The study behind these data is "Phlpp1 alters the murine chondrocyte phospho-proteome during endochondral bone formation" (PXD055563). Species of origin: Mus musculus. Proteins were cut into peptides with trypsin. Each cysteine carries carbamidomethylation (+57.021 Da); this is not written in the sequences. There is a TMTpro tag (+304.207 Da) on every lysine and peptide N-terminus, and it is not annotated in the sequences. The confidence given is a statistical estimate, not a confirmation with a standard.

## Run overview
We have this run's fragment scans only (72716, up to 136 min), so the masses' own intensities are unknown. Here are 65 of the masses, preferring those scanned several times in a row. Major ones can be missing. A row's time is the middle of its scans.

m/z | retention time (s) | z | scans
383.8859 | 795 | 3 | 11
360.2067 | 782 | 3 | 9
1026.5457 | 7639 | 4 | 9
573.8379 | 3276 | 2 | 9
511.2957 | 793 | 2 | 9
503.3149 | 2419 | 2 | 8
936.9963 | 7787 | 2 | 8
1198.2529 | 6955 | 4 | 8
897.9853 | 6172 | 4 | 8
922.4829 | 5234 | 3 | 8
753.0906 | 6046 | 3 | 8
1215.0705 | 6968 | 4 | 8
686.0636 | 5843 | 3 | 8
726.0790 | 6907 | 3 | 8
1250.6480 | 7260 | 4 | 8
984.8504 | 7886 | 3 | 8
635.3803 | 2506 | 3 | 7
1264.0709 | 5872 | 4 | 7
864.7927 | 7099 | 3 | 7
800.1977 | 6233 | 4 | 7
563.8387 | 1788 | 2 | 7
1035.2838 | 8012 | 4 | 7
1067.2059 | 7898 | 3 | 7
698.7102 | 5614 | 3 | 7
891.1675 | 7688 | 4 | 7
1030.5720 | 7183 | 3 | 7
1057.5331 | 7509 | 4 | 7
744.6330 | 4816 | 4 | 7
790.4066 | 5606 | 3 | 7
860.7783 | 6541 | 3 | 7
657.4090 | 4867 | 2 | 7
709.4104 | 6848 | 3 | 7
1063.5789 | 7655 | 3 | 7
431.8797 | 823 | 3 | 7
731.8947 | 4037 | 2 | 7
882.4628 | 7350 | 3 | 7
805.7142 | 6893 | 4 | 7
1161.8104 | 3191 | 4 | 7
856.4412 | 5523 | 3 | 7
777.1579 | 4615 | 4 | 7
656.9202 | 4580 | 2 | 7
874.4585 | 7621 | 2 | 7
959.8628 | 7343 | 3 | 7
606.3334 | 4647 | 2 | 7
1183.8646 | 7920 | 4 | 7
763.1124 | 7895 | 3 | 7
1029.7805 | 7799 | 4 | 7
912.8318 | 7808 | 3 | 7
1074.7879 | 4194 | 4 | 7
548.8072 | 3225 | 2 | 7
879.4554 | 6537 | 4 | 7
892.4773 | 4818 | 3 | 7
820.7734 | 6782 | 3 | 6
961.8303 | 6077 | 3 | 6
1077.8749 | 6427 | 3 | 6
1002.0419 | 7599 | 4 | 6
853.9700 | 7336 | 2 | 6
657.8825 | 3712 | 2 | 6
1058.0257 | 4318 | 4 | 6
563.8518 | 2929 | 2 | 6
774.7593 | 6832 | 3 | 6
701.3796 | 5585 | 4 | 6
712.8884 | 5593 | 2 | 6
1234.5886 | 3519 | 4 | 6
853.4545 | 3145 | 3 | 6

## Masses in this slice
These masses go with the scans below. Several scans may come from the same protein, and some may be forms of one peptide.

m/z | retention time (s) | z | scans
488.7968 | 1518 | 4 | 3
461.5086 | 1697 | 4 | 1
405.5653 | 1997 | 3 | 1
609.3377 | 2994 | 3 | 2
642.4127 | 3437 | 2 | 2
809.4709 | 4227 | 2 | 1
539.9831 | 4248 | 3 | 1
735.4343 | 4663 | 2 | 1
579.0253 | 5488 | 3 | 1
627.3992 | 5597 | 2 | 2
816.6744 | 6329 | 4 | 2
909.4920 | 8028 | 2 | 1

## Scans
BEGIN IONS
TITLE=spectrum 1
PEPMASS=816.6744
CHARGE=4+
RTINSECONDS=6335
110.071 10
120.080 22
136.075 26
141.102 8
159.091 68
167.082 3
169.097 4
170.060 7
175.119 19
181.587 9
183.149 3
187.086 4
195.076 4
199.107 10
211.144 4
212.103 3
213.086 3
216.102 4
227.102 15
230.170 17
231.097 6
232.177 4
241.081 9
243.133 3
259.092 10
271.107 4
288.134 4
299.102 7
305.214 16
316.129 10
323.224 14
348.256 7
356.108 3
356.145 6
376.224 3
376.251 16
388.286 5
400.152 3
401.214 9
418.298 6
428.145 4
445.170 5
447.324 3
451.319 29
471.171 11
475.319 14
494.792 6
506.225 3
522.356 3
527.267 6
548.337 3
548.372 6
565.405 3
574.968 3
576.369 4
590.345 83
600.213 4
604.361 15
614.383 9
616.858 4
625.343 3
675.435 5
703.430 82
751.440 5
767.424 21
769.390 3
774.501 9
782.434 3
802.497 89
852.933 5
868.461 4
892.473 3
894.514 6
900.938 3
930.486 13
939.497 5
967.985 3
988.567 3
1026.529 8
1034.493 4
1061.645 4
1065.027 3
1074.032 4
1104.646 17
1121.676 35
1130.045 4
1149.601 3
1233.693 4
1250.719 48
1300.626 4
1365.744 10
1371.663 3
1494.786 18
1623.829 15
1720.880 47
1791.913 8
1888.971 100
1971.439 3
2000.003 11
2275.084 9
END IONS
Interpreted peaks: y1 +R = 175.119; y3 +PE = 401.214; y9 = 1121.676; y10 +E = 1250.719; y11 +D = 1365.744; y12 +E = 1494.786; y13 +E = 1623.829; y14 +P = 1720.880; y15 +A = 1791.913; y16 +P = 1888.971; y18²⁺ +EE = 1074.032; b1 +A = 376.251; b2 +V = 475.319; b3 +D = 590.345; b4 +L = 703.430; b5 +V = 802.497; b6 +W = 988.567; y7-NH3 = 894.514; y9-NH3 = 1104.646; y10-NH3 = 1233.693; y10-H2O²⁺ = 616.858; y17-H2O = 2000.003; y18-H2O²⁺ = 1065.027; y19-NH3²⁺ = 1130.045; a1 = 348.256; a2 = 447.324; a4 = 675.435; a5 = 774.501; int. PA-CO = 141.102; int. PA = 169.097; int. PL-CO = 183.149; int. EP-CO = 199.107; int. PL = 211.144; int. EP = 227.102; int. EE-CO = 231.097; int. EE-H2O = 241.081; int. EE = 259.092; int. WE-CO = 288.134; int. WE = 316.129; int. EEP = 356.145; int. WEE = 445.170; int. PEED = 471.171; int. PEEDE = 600.213; imm. W = 159.091; tag ion = 305.214
Candidate peptides: {"AVDLVWEEEPAPEEDEPLLLQRPER": "secure"}
From: U3 small nucleolar RNA-associated protein 14 homolog A (Utp14a, Q640M1)

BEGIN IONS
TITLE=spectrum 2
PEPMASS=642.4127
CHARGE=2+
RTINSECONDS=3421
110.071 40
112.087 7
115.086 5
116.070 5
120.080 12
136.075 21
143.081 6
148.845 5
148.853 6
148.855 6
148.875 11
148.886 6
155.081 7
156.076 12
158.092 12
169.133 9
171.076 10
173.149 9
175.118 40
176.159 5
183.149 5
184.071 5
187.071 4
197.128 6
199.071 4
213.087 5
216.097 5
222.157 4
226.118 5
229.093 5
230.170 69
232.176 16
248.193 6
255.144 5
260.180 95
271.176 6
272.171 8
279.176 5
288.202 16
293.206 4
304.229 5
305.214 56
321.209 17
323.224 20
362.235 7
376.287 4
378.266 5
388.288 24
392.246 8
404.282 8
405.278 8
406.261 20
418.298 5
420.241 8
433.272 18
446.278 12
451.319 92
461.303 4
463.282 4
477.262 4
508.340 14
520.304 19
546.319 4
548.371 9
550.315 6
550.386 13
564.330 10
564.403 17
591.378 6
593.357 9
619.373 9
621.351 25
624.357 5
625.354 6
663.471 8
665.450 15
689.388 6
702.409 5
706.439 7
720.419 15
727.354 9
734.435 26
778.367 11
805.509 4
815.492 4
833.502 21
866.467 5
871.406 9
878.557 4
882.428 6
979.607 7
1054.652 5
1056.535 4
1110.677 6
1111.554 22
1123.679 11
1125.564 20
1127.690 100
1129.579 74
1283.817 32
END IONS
Interpreted peaks: y1 +K = 451.319; y2 +V = 550.386; y3 +L = 663.471; y6 +SGA = 878.557; b1 +T = 406.261; b3 +SG = 550.315; b4 +A = 621.351; b5 +L = 734.435; b6 +V = 833.502; b6-H2O = 815.492; a1 = 378.266; a4 = 593.357; a5 = 706.439; a6 = 805.509; precursor = 1283.817; tag ion = 305.214
Candidate peptides: {"TSGALVK": "probable"}
From: Protein PML (Pml, Q60953)

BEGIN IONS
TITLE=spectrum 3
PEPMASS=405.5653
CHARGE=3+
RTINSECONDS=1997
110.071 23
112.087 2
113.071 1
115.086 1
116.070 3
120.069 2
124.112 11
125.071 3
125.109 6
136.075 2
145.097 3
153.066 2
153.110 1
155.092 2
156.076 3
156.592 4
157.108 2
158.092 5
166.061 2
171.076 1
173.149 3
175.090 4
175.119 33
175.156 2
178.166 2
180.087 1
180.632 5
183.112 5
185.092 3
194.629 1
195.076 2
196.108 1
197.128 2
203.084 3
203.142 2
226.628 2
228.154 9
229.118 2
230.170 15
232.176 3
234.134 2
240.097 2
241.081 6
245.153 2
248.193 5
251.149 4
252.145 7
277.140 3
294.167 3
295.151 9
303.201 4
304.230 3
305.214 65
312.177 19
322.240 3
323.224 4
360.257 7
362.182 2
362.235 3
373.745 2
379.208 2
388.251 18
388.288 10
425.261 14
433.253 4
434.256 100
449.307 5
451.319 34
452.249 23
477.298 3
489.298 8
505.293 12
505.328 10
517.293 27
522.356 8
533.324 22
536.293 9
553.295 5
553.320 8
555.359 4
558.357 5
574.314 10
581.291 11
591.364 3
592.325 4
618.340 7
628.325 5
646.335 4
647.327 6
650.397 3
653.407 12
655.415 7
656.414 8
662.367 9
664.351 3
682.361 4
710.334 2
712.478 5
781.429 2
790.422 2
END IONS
Interpreted peaks: y1 +R = 175.119; y2 +H = 312.177; y2²⁺ = 156.592; y3 +I = 425.261; y4 +Q = 553.320; y5 +E = 682.361; y6 +V = 781.429; b1 +E = 434.256; b2 +V = 533.324; b3 +E = 662.367; b4 +Q = 790.422; y1-H2O = 157.108; y1-NH3 = 158.092; y2-H2O = 294.167; y2-NH3 = 295.151; y4-NH3 = 536.293; y5-H2O = 664.351; a2 = 505.328; int. QIH = 379.208; imm. H = 110.071; imm. R-NH3 = 112.087; tag ion = 305.214
Candidate peptides: {"EVEQIHR": "secure"}
From: U3 small nucleolar RNA-associated protein 14 homolog A (Utp14a, Q640M1)

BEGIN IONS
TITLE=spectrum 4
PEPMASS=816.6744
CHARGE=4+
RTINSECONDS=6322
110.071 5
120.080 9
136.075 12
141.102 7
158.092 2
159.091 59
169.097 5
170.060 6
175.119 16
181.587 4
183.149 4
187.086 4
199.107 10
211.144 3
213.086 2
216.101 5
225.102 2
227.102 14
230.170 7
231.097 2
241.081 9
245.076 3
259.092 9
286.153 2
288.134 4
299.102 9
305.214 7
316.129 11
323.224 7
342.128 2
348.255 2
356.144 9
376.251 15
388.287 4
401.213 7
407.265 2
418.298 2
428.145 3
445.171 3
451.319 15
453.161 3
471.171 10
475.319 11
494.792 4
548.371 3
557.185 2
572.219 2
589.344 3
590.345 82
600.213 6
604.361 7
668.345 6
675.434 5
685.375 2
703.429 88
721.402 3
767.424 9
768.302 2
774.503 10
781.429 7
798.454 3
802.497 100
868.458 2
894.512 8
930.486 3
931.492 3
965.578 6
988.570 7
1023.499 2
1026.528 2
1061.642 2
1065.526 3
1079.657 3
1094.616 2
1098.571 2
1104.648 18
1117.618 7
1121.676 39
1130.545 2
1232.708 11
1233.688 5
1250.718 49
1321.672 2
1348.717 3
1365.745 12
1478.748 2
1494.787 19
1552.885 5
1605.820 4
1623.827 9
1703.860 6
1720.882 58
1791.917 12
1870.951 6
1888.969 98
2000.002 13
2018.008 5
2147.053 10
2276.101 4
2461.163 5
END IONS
Same precursor as scan 1 and at about the same time. The peaks in common include that scan's y9, y10, y11, y12, y13, y14, y15 and y16.
Interpreted peaks: y1 +R = 175.119; y3 +PE = 401.213; y5 +QR = 685.375; y6 +L = 798.454; y9 +PLL = 1121.676; y10 +E = 1250.718; y11 +D = 1365.745; y12 +E = 1494.787; y13 +E = 1623.827; y14 +P = 1720.882; y15 +A = 1791.917; y16 +P = 1888.969; y17 +E = 2018.008; y18 +E = 2147.053; y19 +E = 2276.101; b1 +A = 376.251; b2 +V = 475.319; b3 +D = 590.345; b4 +L = 703.429; b5 +V = 802.497; b6 +W = 988.570; b7 +E = 1117.618; y1-NH3 = 158.092; y2-H2O = 286.153; y5-NH3 = 668.345; y6-NH3 = 781.429; y7-NH3 = 894.512; y9-NH3 = 1104.648; y10-H2O = 1232.708; y10-NH3 = 1233.688; y11-NH3 = 1348.717; y13-H2O = 1605.820; y14-NH3 = 1703.860; y16-H2O = 1870.951; y17-H2O = 2000.002; y18-NH3²⁺ = 1065.526; a1 = 348.255; a4 = 675.434; a5 = 774.503; int. PA-CO = 141.102; int. PA = 169.097; int. PL-CO = 183.149; int. EP-CO = 199.107; int. PL = 211.144; int. EP = 227.102; int. EE-CO = 231.097; int. EE-H2O = 241.081; int. ED = 245.076; int. EE = 259.092; int. WE-CO = 288.134; int. WE = 316.129; int. DEP = 342.128; int. EEP = 356.144; int. WEE = 445.171; int. PEED = 471.171; int. PEEDE = 600.213; imm. W = 159.091; tag ion = 305.214
Candidate peptides: {"AVDLVWEEEPAPEEDEPLLLQRPER": "secure"}
From: U3 small nucleolar RNA-associated protein 14 homolog A (Utp14a, Q640M1)

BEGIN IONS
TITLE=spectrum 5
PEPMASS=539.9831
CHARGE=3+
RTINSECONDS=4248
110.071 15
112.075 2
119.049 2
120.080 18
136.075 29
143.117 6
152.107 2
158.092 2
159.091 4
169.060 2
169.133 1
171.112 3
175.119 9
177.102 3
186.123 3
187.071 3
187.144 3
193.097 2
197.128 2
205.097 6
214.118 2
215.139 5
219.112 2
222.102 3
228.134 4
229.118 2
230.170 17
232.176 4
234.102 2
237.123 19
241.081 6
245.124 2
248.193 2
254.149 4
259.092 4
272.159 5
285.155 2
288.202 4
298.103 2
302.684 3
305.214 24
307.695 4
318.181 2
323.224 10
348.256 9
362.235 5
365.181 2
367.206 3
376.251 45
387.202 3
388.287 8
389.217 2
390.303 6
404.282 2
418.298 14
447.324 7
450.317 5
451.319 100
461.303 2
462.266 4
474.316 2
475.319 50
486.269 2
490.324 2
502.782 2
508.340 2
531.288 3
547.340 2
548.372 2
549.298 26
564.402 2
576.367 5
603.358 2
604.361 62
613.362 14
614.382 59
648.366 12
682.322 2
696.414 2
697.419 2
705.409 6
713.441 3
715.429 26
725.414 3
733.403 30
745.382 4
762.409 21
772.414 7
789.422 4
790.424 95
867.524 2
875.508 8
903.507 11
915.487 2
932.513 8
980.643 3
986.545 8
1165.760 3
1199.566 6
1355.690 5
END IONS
Interpreted peaks: y1 +K = 451.319; y2 +Y = 614.382; y2²⁺ = 307.695; y3 +T = 715.429; b1 +A = 376.251; b2 +V = 475.319; b3 +E = 604.361; b4 +E = 733.403; b5 +G = 790.424; b6 +L = 903.507; y3-H2O = 697.419; y5-H2O = 867.524; b5-H2O = 772.414; b7-H2O = 986.545; a1 = 348.256; a2 = 447.324; a3 = 576.367; a4 = 705.409; a6 = 875.508; int. GL-CO = 143.117; int. EG-H2O = 169.060; int. GL = 171.112; int. EG = 187.071; int. LT-CO = 187.144; int. LT-H2O = 197.128; int. LT = 215.139; int. VE = 229.118; int. EE-H2O = 241.081; int. GLT-H2O = 254.149; int. EE = 259.092; int. GLT = 272.159; imm. Y = 136.075; tag ion = 305.214
Candidate peptides: {"AVEEGLTYK": "secure"}
From: RRP12-like protein (Rrp12, Q6P5B0)

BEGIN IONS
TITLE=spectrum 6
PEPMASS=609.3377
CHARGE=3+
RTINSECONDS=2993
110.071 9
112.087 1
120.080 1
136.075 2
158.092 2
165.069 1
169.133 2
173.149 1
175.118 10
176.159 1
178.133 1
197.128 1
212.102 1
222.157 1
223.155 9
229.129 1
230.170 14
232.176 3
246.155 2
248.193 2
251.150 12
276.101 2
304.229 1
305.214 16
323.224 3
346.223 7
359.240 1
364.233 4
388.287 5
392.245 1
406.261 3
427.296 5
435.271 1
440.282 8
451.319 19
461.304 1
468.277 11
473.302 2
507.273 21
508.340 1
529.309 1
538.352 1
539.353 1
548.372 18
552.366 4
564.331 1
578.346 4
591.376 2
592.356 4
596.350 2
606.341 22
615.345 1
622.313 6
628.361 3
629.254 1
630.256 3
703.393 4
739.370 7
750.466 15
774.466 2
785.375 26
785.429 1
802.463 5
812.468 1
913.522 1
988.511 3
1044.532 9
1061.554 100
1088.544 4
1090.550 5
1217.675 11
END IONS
Interpreted peaks: y1 +K = 451.319; y2 +P = 548.372; b1 +S = 392.245; b2 +D = 507.273; b3 +V = 606.341; b4 +P = 703.393; b5 +V = 802.463; a3 = 578.346; a5 = 774.466; tag ion = 305.214
Candidate peptides: {"SDVPVM[+15.9949]QSNPK": "secure"}
From: U3 small nucleolar RNA-associated protein 14 homolog A (Utp14a, Q640M1)

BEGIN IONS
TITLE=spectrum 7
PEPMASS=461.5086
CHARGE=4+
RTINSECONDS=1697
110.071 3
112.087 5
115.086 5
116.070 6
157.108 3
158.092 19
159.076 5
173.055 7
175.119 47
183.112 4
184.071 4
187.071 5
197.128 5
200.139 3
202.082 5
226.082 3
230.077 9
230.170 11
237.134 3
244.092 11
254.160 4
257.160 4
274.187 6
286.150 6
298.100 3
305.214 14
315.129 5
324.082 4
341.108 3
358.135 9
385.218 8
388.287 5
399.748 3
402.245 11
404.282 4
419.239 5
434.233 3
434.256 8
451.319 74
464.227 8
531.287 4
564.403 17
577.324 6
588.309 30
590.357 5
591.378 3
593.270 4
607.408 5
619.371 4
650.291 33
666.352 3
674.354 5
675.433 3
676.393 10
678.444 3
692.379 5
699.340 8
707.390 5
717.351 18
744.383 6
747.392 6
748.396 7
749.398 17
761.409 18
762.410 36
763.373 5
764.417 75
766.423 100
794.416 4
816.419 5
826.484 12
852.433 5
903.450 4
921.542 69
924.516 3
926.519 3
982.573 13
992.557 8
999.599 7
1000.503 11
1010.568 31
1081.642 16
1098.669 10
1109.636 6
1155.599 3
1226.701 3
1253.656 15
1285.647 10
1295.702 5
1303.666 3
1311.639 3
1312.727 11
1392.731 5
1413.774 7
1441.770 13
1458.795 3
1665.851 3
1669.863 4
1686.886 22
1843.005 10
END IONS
Interpreted peaks: y1 +R = 175.119; y2 +V = 274.187; y3 +Q = 402.245; y4 +E = 531.287; y5 +G = 588.309; y6 +E = 717.351; y7 +V = 816.419; y8 +S = 903.450; y9 +P = 1000.503; y11 +PR = 1253.656; b1 +E = 434.256; b2 +R = 590.357; b8³⁺ = 419.239; b9 +G = 1312.727; b10 +E = 1441.770; y1-H2O = 157.108; y1-NH3 = 158.092; y2-NH3 = 257.160; y3-NH3 = 385.218; y6-H2O = 699.340; y12-NH3 = 1392.731; b4-NH3 = 826.484; b6-NH3 = 1010.568; b7-NH3 = 1109.636; b9-NH3 = 1295.702; a10 = 1413.774; precursor = 1843.005; int. GEQ = 315.129; int. PRPSVE = 666.352; imm. R-NH3 = 112.087; tag ion = 305.214
Candidate peptides: {"ERPRPSVEGEQVR": "secure"}
From: U3 small nucleolar RNA-associated protein 14 homolog A (Utp14a, Q640M1)

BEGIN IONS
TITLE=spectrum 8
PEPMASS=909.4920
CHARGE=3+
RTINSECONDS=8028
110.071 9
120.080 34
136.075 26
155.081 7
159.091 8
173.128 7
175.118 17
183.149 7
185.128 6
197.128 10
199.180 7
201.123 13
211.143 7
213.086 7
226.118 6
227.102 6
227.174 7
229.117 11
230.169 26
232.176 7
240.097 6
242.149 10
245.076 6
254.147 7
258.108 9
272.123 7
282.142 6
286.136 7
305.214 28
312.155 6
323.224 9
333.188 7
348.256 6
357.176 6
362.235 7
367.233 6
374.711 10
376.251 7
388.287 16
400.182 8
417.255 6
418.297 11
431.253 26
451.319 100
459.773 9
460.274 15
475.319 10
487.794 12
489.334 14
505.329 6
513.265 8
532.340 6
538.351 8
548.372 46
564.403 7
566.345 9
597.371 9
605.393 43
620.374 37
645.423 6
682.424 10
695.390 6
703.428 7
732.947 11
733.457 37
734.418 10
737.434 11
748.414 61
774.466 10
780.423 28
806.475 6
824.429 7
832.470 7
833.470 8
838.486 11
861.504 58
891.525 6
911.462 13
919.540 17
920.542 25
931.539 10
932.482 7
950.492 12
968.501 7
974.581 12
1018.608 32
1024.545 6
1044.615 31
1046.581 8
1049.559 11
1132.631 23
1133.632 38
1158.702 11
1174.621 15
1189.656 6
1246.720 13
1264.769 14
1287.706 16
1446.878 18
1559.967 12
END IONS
Interpreted peaks: y1 +R = 175.118; y3 +AS = 333.188; y7 = 832.470; y8 +V = 931.539; y10 +EN = 1174.621; y11 +L = 1287.706; b1 +G = 362.235; b2 +L = 475.319; b5 +M[+15.9949]GT = 780.423; b7 +ST = 968.501; b7-H2O = 950.492; b8-H2O = 1049.559; tag ion = 305.214; y7 M+1 = 833.470
Candidate peptides: {"GLM[+15.9949]GTSTVEQLLENVCLLLASR at M+2": "probable"}
From: RRP12-like protein (Rrp12, Q6P5B0)

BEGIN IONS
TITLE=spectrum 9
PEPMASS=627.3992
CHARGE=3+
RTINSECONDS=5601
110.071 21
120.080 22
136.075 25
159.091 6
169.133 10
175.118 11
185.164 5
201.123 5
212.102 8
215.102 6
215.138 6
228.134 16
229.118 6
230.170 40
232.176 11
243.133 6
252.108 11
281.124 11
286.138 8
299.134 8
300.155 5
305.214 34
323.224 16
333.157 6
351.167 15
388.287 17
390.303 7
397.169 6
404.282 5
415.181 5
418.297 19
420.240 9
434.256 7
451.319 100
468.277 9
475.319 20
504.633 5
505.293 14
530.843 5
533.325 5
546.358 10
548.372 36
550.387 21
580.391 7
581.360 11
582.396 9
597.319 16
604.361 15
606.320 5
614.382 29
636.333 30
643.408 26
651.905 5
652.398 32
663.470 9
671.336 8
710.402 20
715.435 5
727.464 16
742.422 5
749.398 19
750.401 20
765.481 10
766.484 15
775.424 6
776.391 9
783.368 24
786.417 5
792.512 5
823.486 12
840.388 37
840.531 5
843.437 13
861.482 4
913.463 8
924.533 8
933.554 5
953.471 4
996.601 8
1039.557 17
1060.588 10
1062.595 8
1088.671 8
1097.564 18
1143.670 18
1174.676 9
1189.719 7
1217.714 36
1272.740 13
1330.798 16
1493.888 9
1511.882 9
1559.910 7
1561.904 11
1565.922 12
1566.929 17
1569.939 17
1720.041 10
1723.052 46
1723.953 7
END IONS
Interpreted peaks: y1 +K = 451.319; y2 +V = 550.387; y3 +L = 663.470; y4 +E = 792.512; y6 +GF = 996.601; y7 +F = 1143.670; b4 = 1088.671; b5 +E = 1217.714; b6 +L = 1330.798; b7²⁺ +V = 715.435; a5 = 1189.719; imm. F = 120.080; tag ion = 305.214
Candidate peptides: {"KFGFELVK": "secure"}
From: RRP12-like protein (Rrp12, Q6P5B0)

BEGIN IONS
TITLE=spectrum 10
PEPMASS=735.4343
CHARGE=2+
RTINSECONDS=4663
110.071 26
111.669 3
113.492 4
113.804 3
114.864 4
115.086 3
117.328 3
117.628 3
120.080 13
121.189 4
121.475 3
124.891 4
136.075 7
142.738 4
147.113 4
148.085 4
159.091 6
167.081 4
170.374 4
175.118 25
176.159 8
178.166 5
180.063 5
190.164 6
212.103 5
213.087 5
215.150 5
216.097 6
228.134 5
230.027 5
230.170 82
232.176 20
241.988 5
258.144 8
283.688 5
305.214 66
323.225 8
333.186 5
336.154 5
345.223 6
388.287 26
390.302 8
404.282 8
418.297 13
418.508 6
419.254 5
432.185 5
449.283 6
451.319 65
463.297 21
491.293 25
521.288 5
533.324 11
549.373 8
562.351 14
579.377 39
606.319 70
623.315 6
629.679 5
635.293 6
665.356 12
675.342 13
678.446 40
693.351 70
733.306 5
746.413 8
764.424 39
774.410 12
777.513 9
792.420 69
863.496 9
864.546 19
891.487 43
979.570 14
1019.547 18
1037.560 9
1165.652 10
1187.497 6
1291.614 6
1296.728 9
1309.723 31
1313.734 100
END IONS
Interpreted peaks: y1 +K = 451.319; y2 +Q = 579.377; y3 +V = 678.446; y4 +V = 777.513; y5 +S = 864.546; y6 +D = 979.570; b1 +W = 491.293; b2 +D = 606.319; b3 +S = 693.351; b4 +V = 792.420; b5 +V = 891.487; b6 +Q = 1019.547; y2-NH3 = 562.351; b3-H2O = 675.342; b4-H2O = 774.410; a1 = 463.297; a3 = 665.356; a4 = 764.424; a5 = 863.496; int. VQ = 228.134; imm. W = 159.091; tag ion = 305.214
Candidate peptides: {"WDSVVQK": "secure"}
From: U3 small nucleolar RNA-associated protein 14 homolog A (Utp14a, Q640M1)

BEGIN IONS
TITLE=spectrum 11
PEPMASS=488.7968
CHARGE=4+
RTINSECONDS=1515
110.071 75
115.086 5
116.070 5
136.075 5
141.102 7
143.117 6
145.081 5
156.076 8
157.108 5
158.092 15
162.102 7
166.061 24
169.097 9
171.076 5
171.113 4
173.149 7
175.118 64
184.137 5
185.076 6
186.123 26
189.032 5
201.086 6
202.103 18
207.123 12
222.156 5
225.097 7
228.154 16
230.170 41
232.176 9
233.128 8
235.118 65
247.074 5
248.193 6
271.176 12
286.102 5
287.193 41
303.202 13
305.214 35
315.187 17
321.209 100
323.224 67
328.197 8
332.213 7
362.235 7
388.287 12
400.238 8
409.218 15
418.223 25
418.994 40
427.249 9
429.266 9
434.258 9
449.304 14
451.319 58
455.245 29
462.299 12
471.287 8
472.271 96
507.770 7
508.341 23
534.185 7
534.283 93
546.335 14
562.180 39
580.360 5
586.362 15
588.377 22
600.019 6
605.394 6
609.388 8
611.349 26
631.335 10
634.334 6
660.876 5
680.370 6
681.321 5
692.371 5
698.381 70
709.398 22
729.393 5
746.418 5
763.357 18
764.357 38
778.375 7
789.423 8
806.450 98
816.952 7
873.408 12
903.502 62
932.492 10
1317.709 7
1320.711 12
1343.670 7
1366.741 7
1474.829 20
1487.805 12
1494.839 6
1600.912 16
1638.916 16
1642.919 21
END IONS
Interpreted peaks: no ion series assigned
Candidate peptides: not identified

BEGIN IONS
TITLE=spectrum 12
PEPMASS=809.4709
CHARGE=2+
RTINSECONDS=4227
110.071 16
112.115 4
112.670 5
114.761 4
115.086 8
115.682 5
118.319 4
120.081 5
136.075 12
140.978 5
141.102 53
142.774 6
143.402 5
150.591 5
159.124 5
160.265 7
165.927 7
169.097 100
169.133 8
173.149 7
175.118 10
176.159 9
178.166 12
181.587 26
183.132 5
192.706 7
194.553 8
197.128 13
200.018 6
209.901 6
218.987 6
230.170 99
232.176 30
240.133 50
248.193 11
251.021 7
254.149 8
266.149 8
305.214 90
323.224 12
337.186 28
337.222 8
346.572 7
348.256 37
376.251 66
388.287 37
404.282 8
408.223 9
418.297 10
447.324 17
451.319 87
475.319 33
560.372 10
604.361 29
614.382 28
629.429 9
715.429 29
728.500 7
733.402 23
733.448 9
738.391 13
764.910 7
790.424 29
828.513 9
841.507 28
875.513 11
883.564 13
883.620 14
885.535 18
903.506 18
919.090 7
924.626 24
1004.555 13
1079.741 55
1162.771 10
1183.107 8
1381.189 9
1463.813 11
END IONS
Same neutral mass as scan 5, in a different charge state and at about the same time. Recurring here: that scan's b2, b3, b4, b5, b6, y1, y2 and y3.
Interpreted peaks: y1 +K = 451.319; y2 +Y = 614.382; y3 +T = 715.429; y4 +L = 828.513; y5 +G = 885.535; b1 +A = 376.251; b2 +V = 475.319; b3 +E = 604.361; b4 +E = 733.402; b5 +G = 790.424; b6 +L = 903.506; b7 +T = 1004.555; a1 = 348.256; a2 = 447.324; a6 = 875.513; imm. Y = 136.075; tag ion = 305.214
Candidate peptides: {"AVEEGLTYK": "secure"}
From: RRP12-like protein (Rrp12, Q6P5B0)

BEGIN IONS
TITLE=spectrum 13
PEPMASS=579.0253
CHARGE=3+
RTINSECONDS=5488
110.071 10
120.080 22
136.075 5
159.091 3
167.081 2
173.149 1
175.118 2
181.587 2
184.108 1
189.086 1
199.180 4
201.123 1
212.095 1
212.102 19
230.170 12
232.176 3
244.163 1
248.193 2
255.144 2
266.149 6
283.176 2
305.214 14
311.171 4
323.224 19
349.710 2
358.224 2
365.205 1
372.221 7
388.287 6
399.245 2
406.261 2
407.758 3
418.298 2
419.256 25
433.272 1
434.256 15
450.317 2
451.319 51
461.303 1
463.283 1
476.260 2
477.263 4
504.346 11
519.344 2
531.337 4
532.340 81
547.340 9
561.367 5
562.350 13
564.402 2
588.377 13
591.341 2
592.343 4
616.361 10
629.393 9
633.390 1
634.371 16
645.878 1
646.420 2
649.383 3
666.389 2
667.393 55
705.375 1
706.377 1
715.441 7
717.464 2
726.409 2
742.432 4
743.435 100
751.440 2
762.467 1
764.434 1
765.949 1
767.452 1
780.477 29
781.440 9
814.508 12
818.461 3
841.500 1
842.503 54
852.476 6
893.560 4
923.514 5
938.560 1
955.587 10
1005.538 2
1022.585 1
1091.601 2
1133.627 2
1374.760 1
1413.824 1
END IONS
Interpreted peaks: y1 +K = 451.319; y3 +SE = 667.393; y4 +I = 780.477; y5 +I = 893.560; b1 +N = 419.256; b2 +L = 532.340; b3 +P = 629.393; b4 +N = 743.435; b5 +V = 842.503; b6 +I = 955.587; y2-H2O = 562.350; y3-H2O = 649.383; y4-H2O = 762.467; b4-NH3 = 726.409; b6-NH3 = 938.560; a2 = 504.346; a4 = 715.441; a5 = 814.508; int. PN-CO = 184.108; int. IS = 201.123; int. PN = 212.102; int. PNV = 311.171; tag ion = 305.214
Candidate peptides: {"NLPNVIISEK": "secure"}
From: U3 small nucleolar RNA-associated protein 14 homolog A (Utp14a, Q640M1) (or a close relative)

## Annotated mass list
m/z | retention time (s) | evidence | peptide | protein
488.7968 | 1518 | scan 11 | not assigned | -
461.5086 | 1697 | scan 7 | ERPRPSVEGEQVR | Utp14a
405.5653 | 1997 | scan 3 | EVEQIHR | Utp14a
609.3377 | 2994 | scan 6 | SDVPVM[+15.9949]QSNPK | Utp14a
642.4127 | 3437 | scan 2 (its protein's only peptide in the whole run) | TSGALVK | Pml (rests on one peptide)
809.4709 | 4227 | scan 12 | AVEEGLTYK | Rrp12
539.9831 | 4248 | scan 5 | AVEEGLTYK | Rrp12
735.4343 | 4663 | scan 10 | WDSVVQK | Utp14a
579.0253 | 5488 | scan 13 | NLPNVIISEK | Utp14a (or a close relative)
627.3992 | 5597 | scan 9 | KFGFELVK | Rrp12
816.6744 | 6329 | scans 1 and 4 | AVDLVWEEEPAPEEDEPLLLQRPER | Utp14a
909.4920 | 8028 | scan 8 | GLM[+15.9949]GTSTVEQLLENVCLLLASR at M+2 | Rrp12

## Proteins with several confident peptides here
- Scans 1, 3, 4, 6, 7, 10 and 13: 6 peptides of U3 small nucleolar RNA-associated protein 14 homolog A (Utp14a, Q640M1). These scans cover residues 124-130, 144-150, 482-506, 526-538, 660-669 and 742-752 of its 767 residues. 1 of the peptides could also come from a close relative.
- Scans 5, 8, 9 and 12: 3 peptides of RRP12-like protein (Rrp12, Q6P5B0). These scans cover residues 475-483, 934-955 and 1015-1022 of its 1295 residues.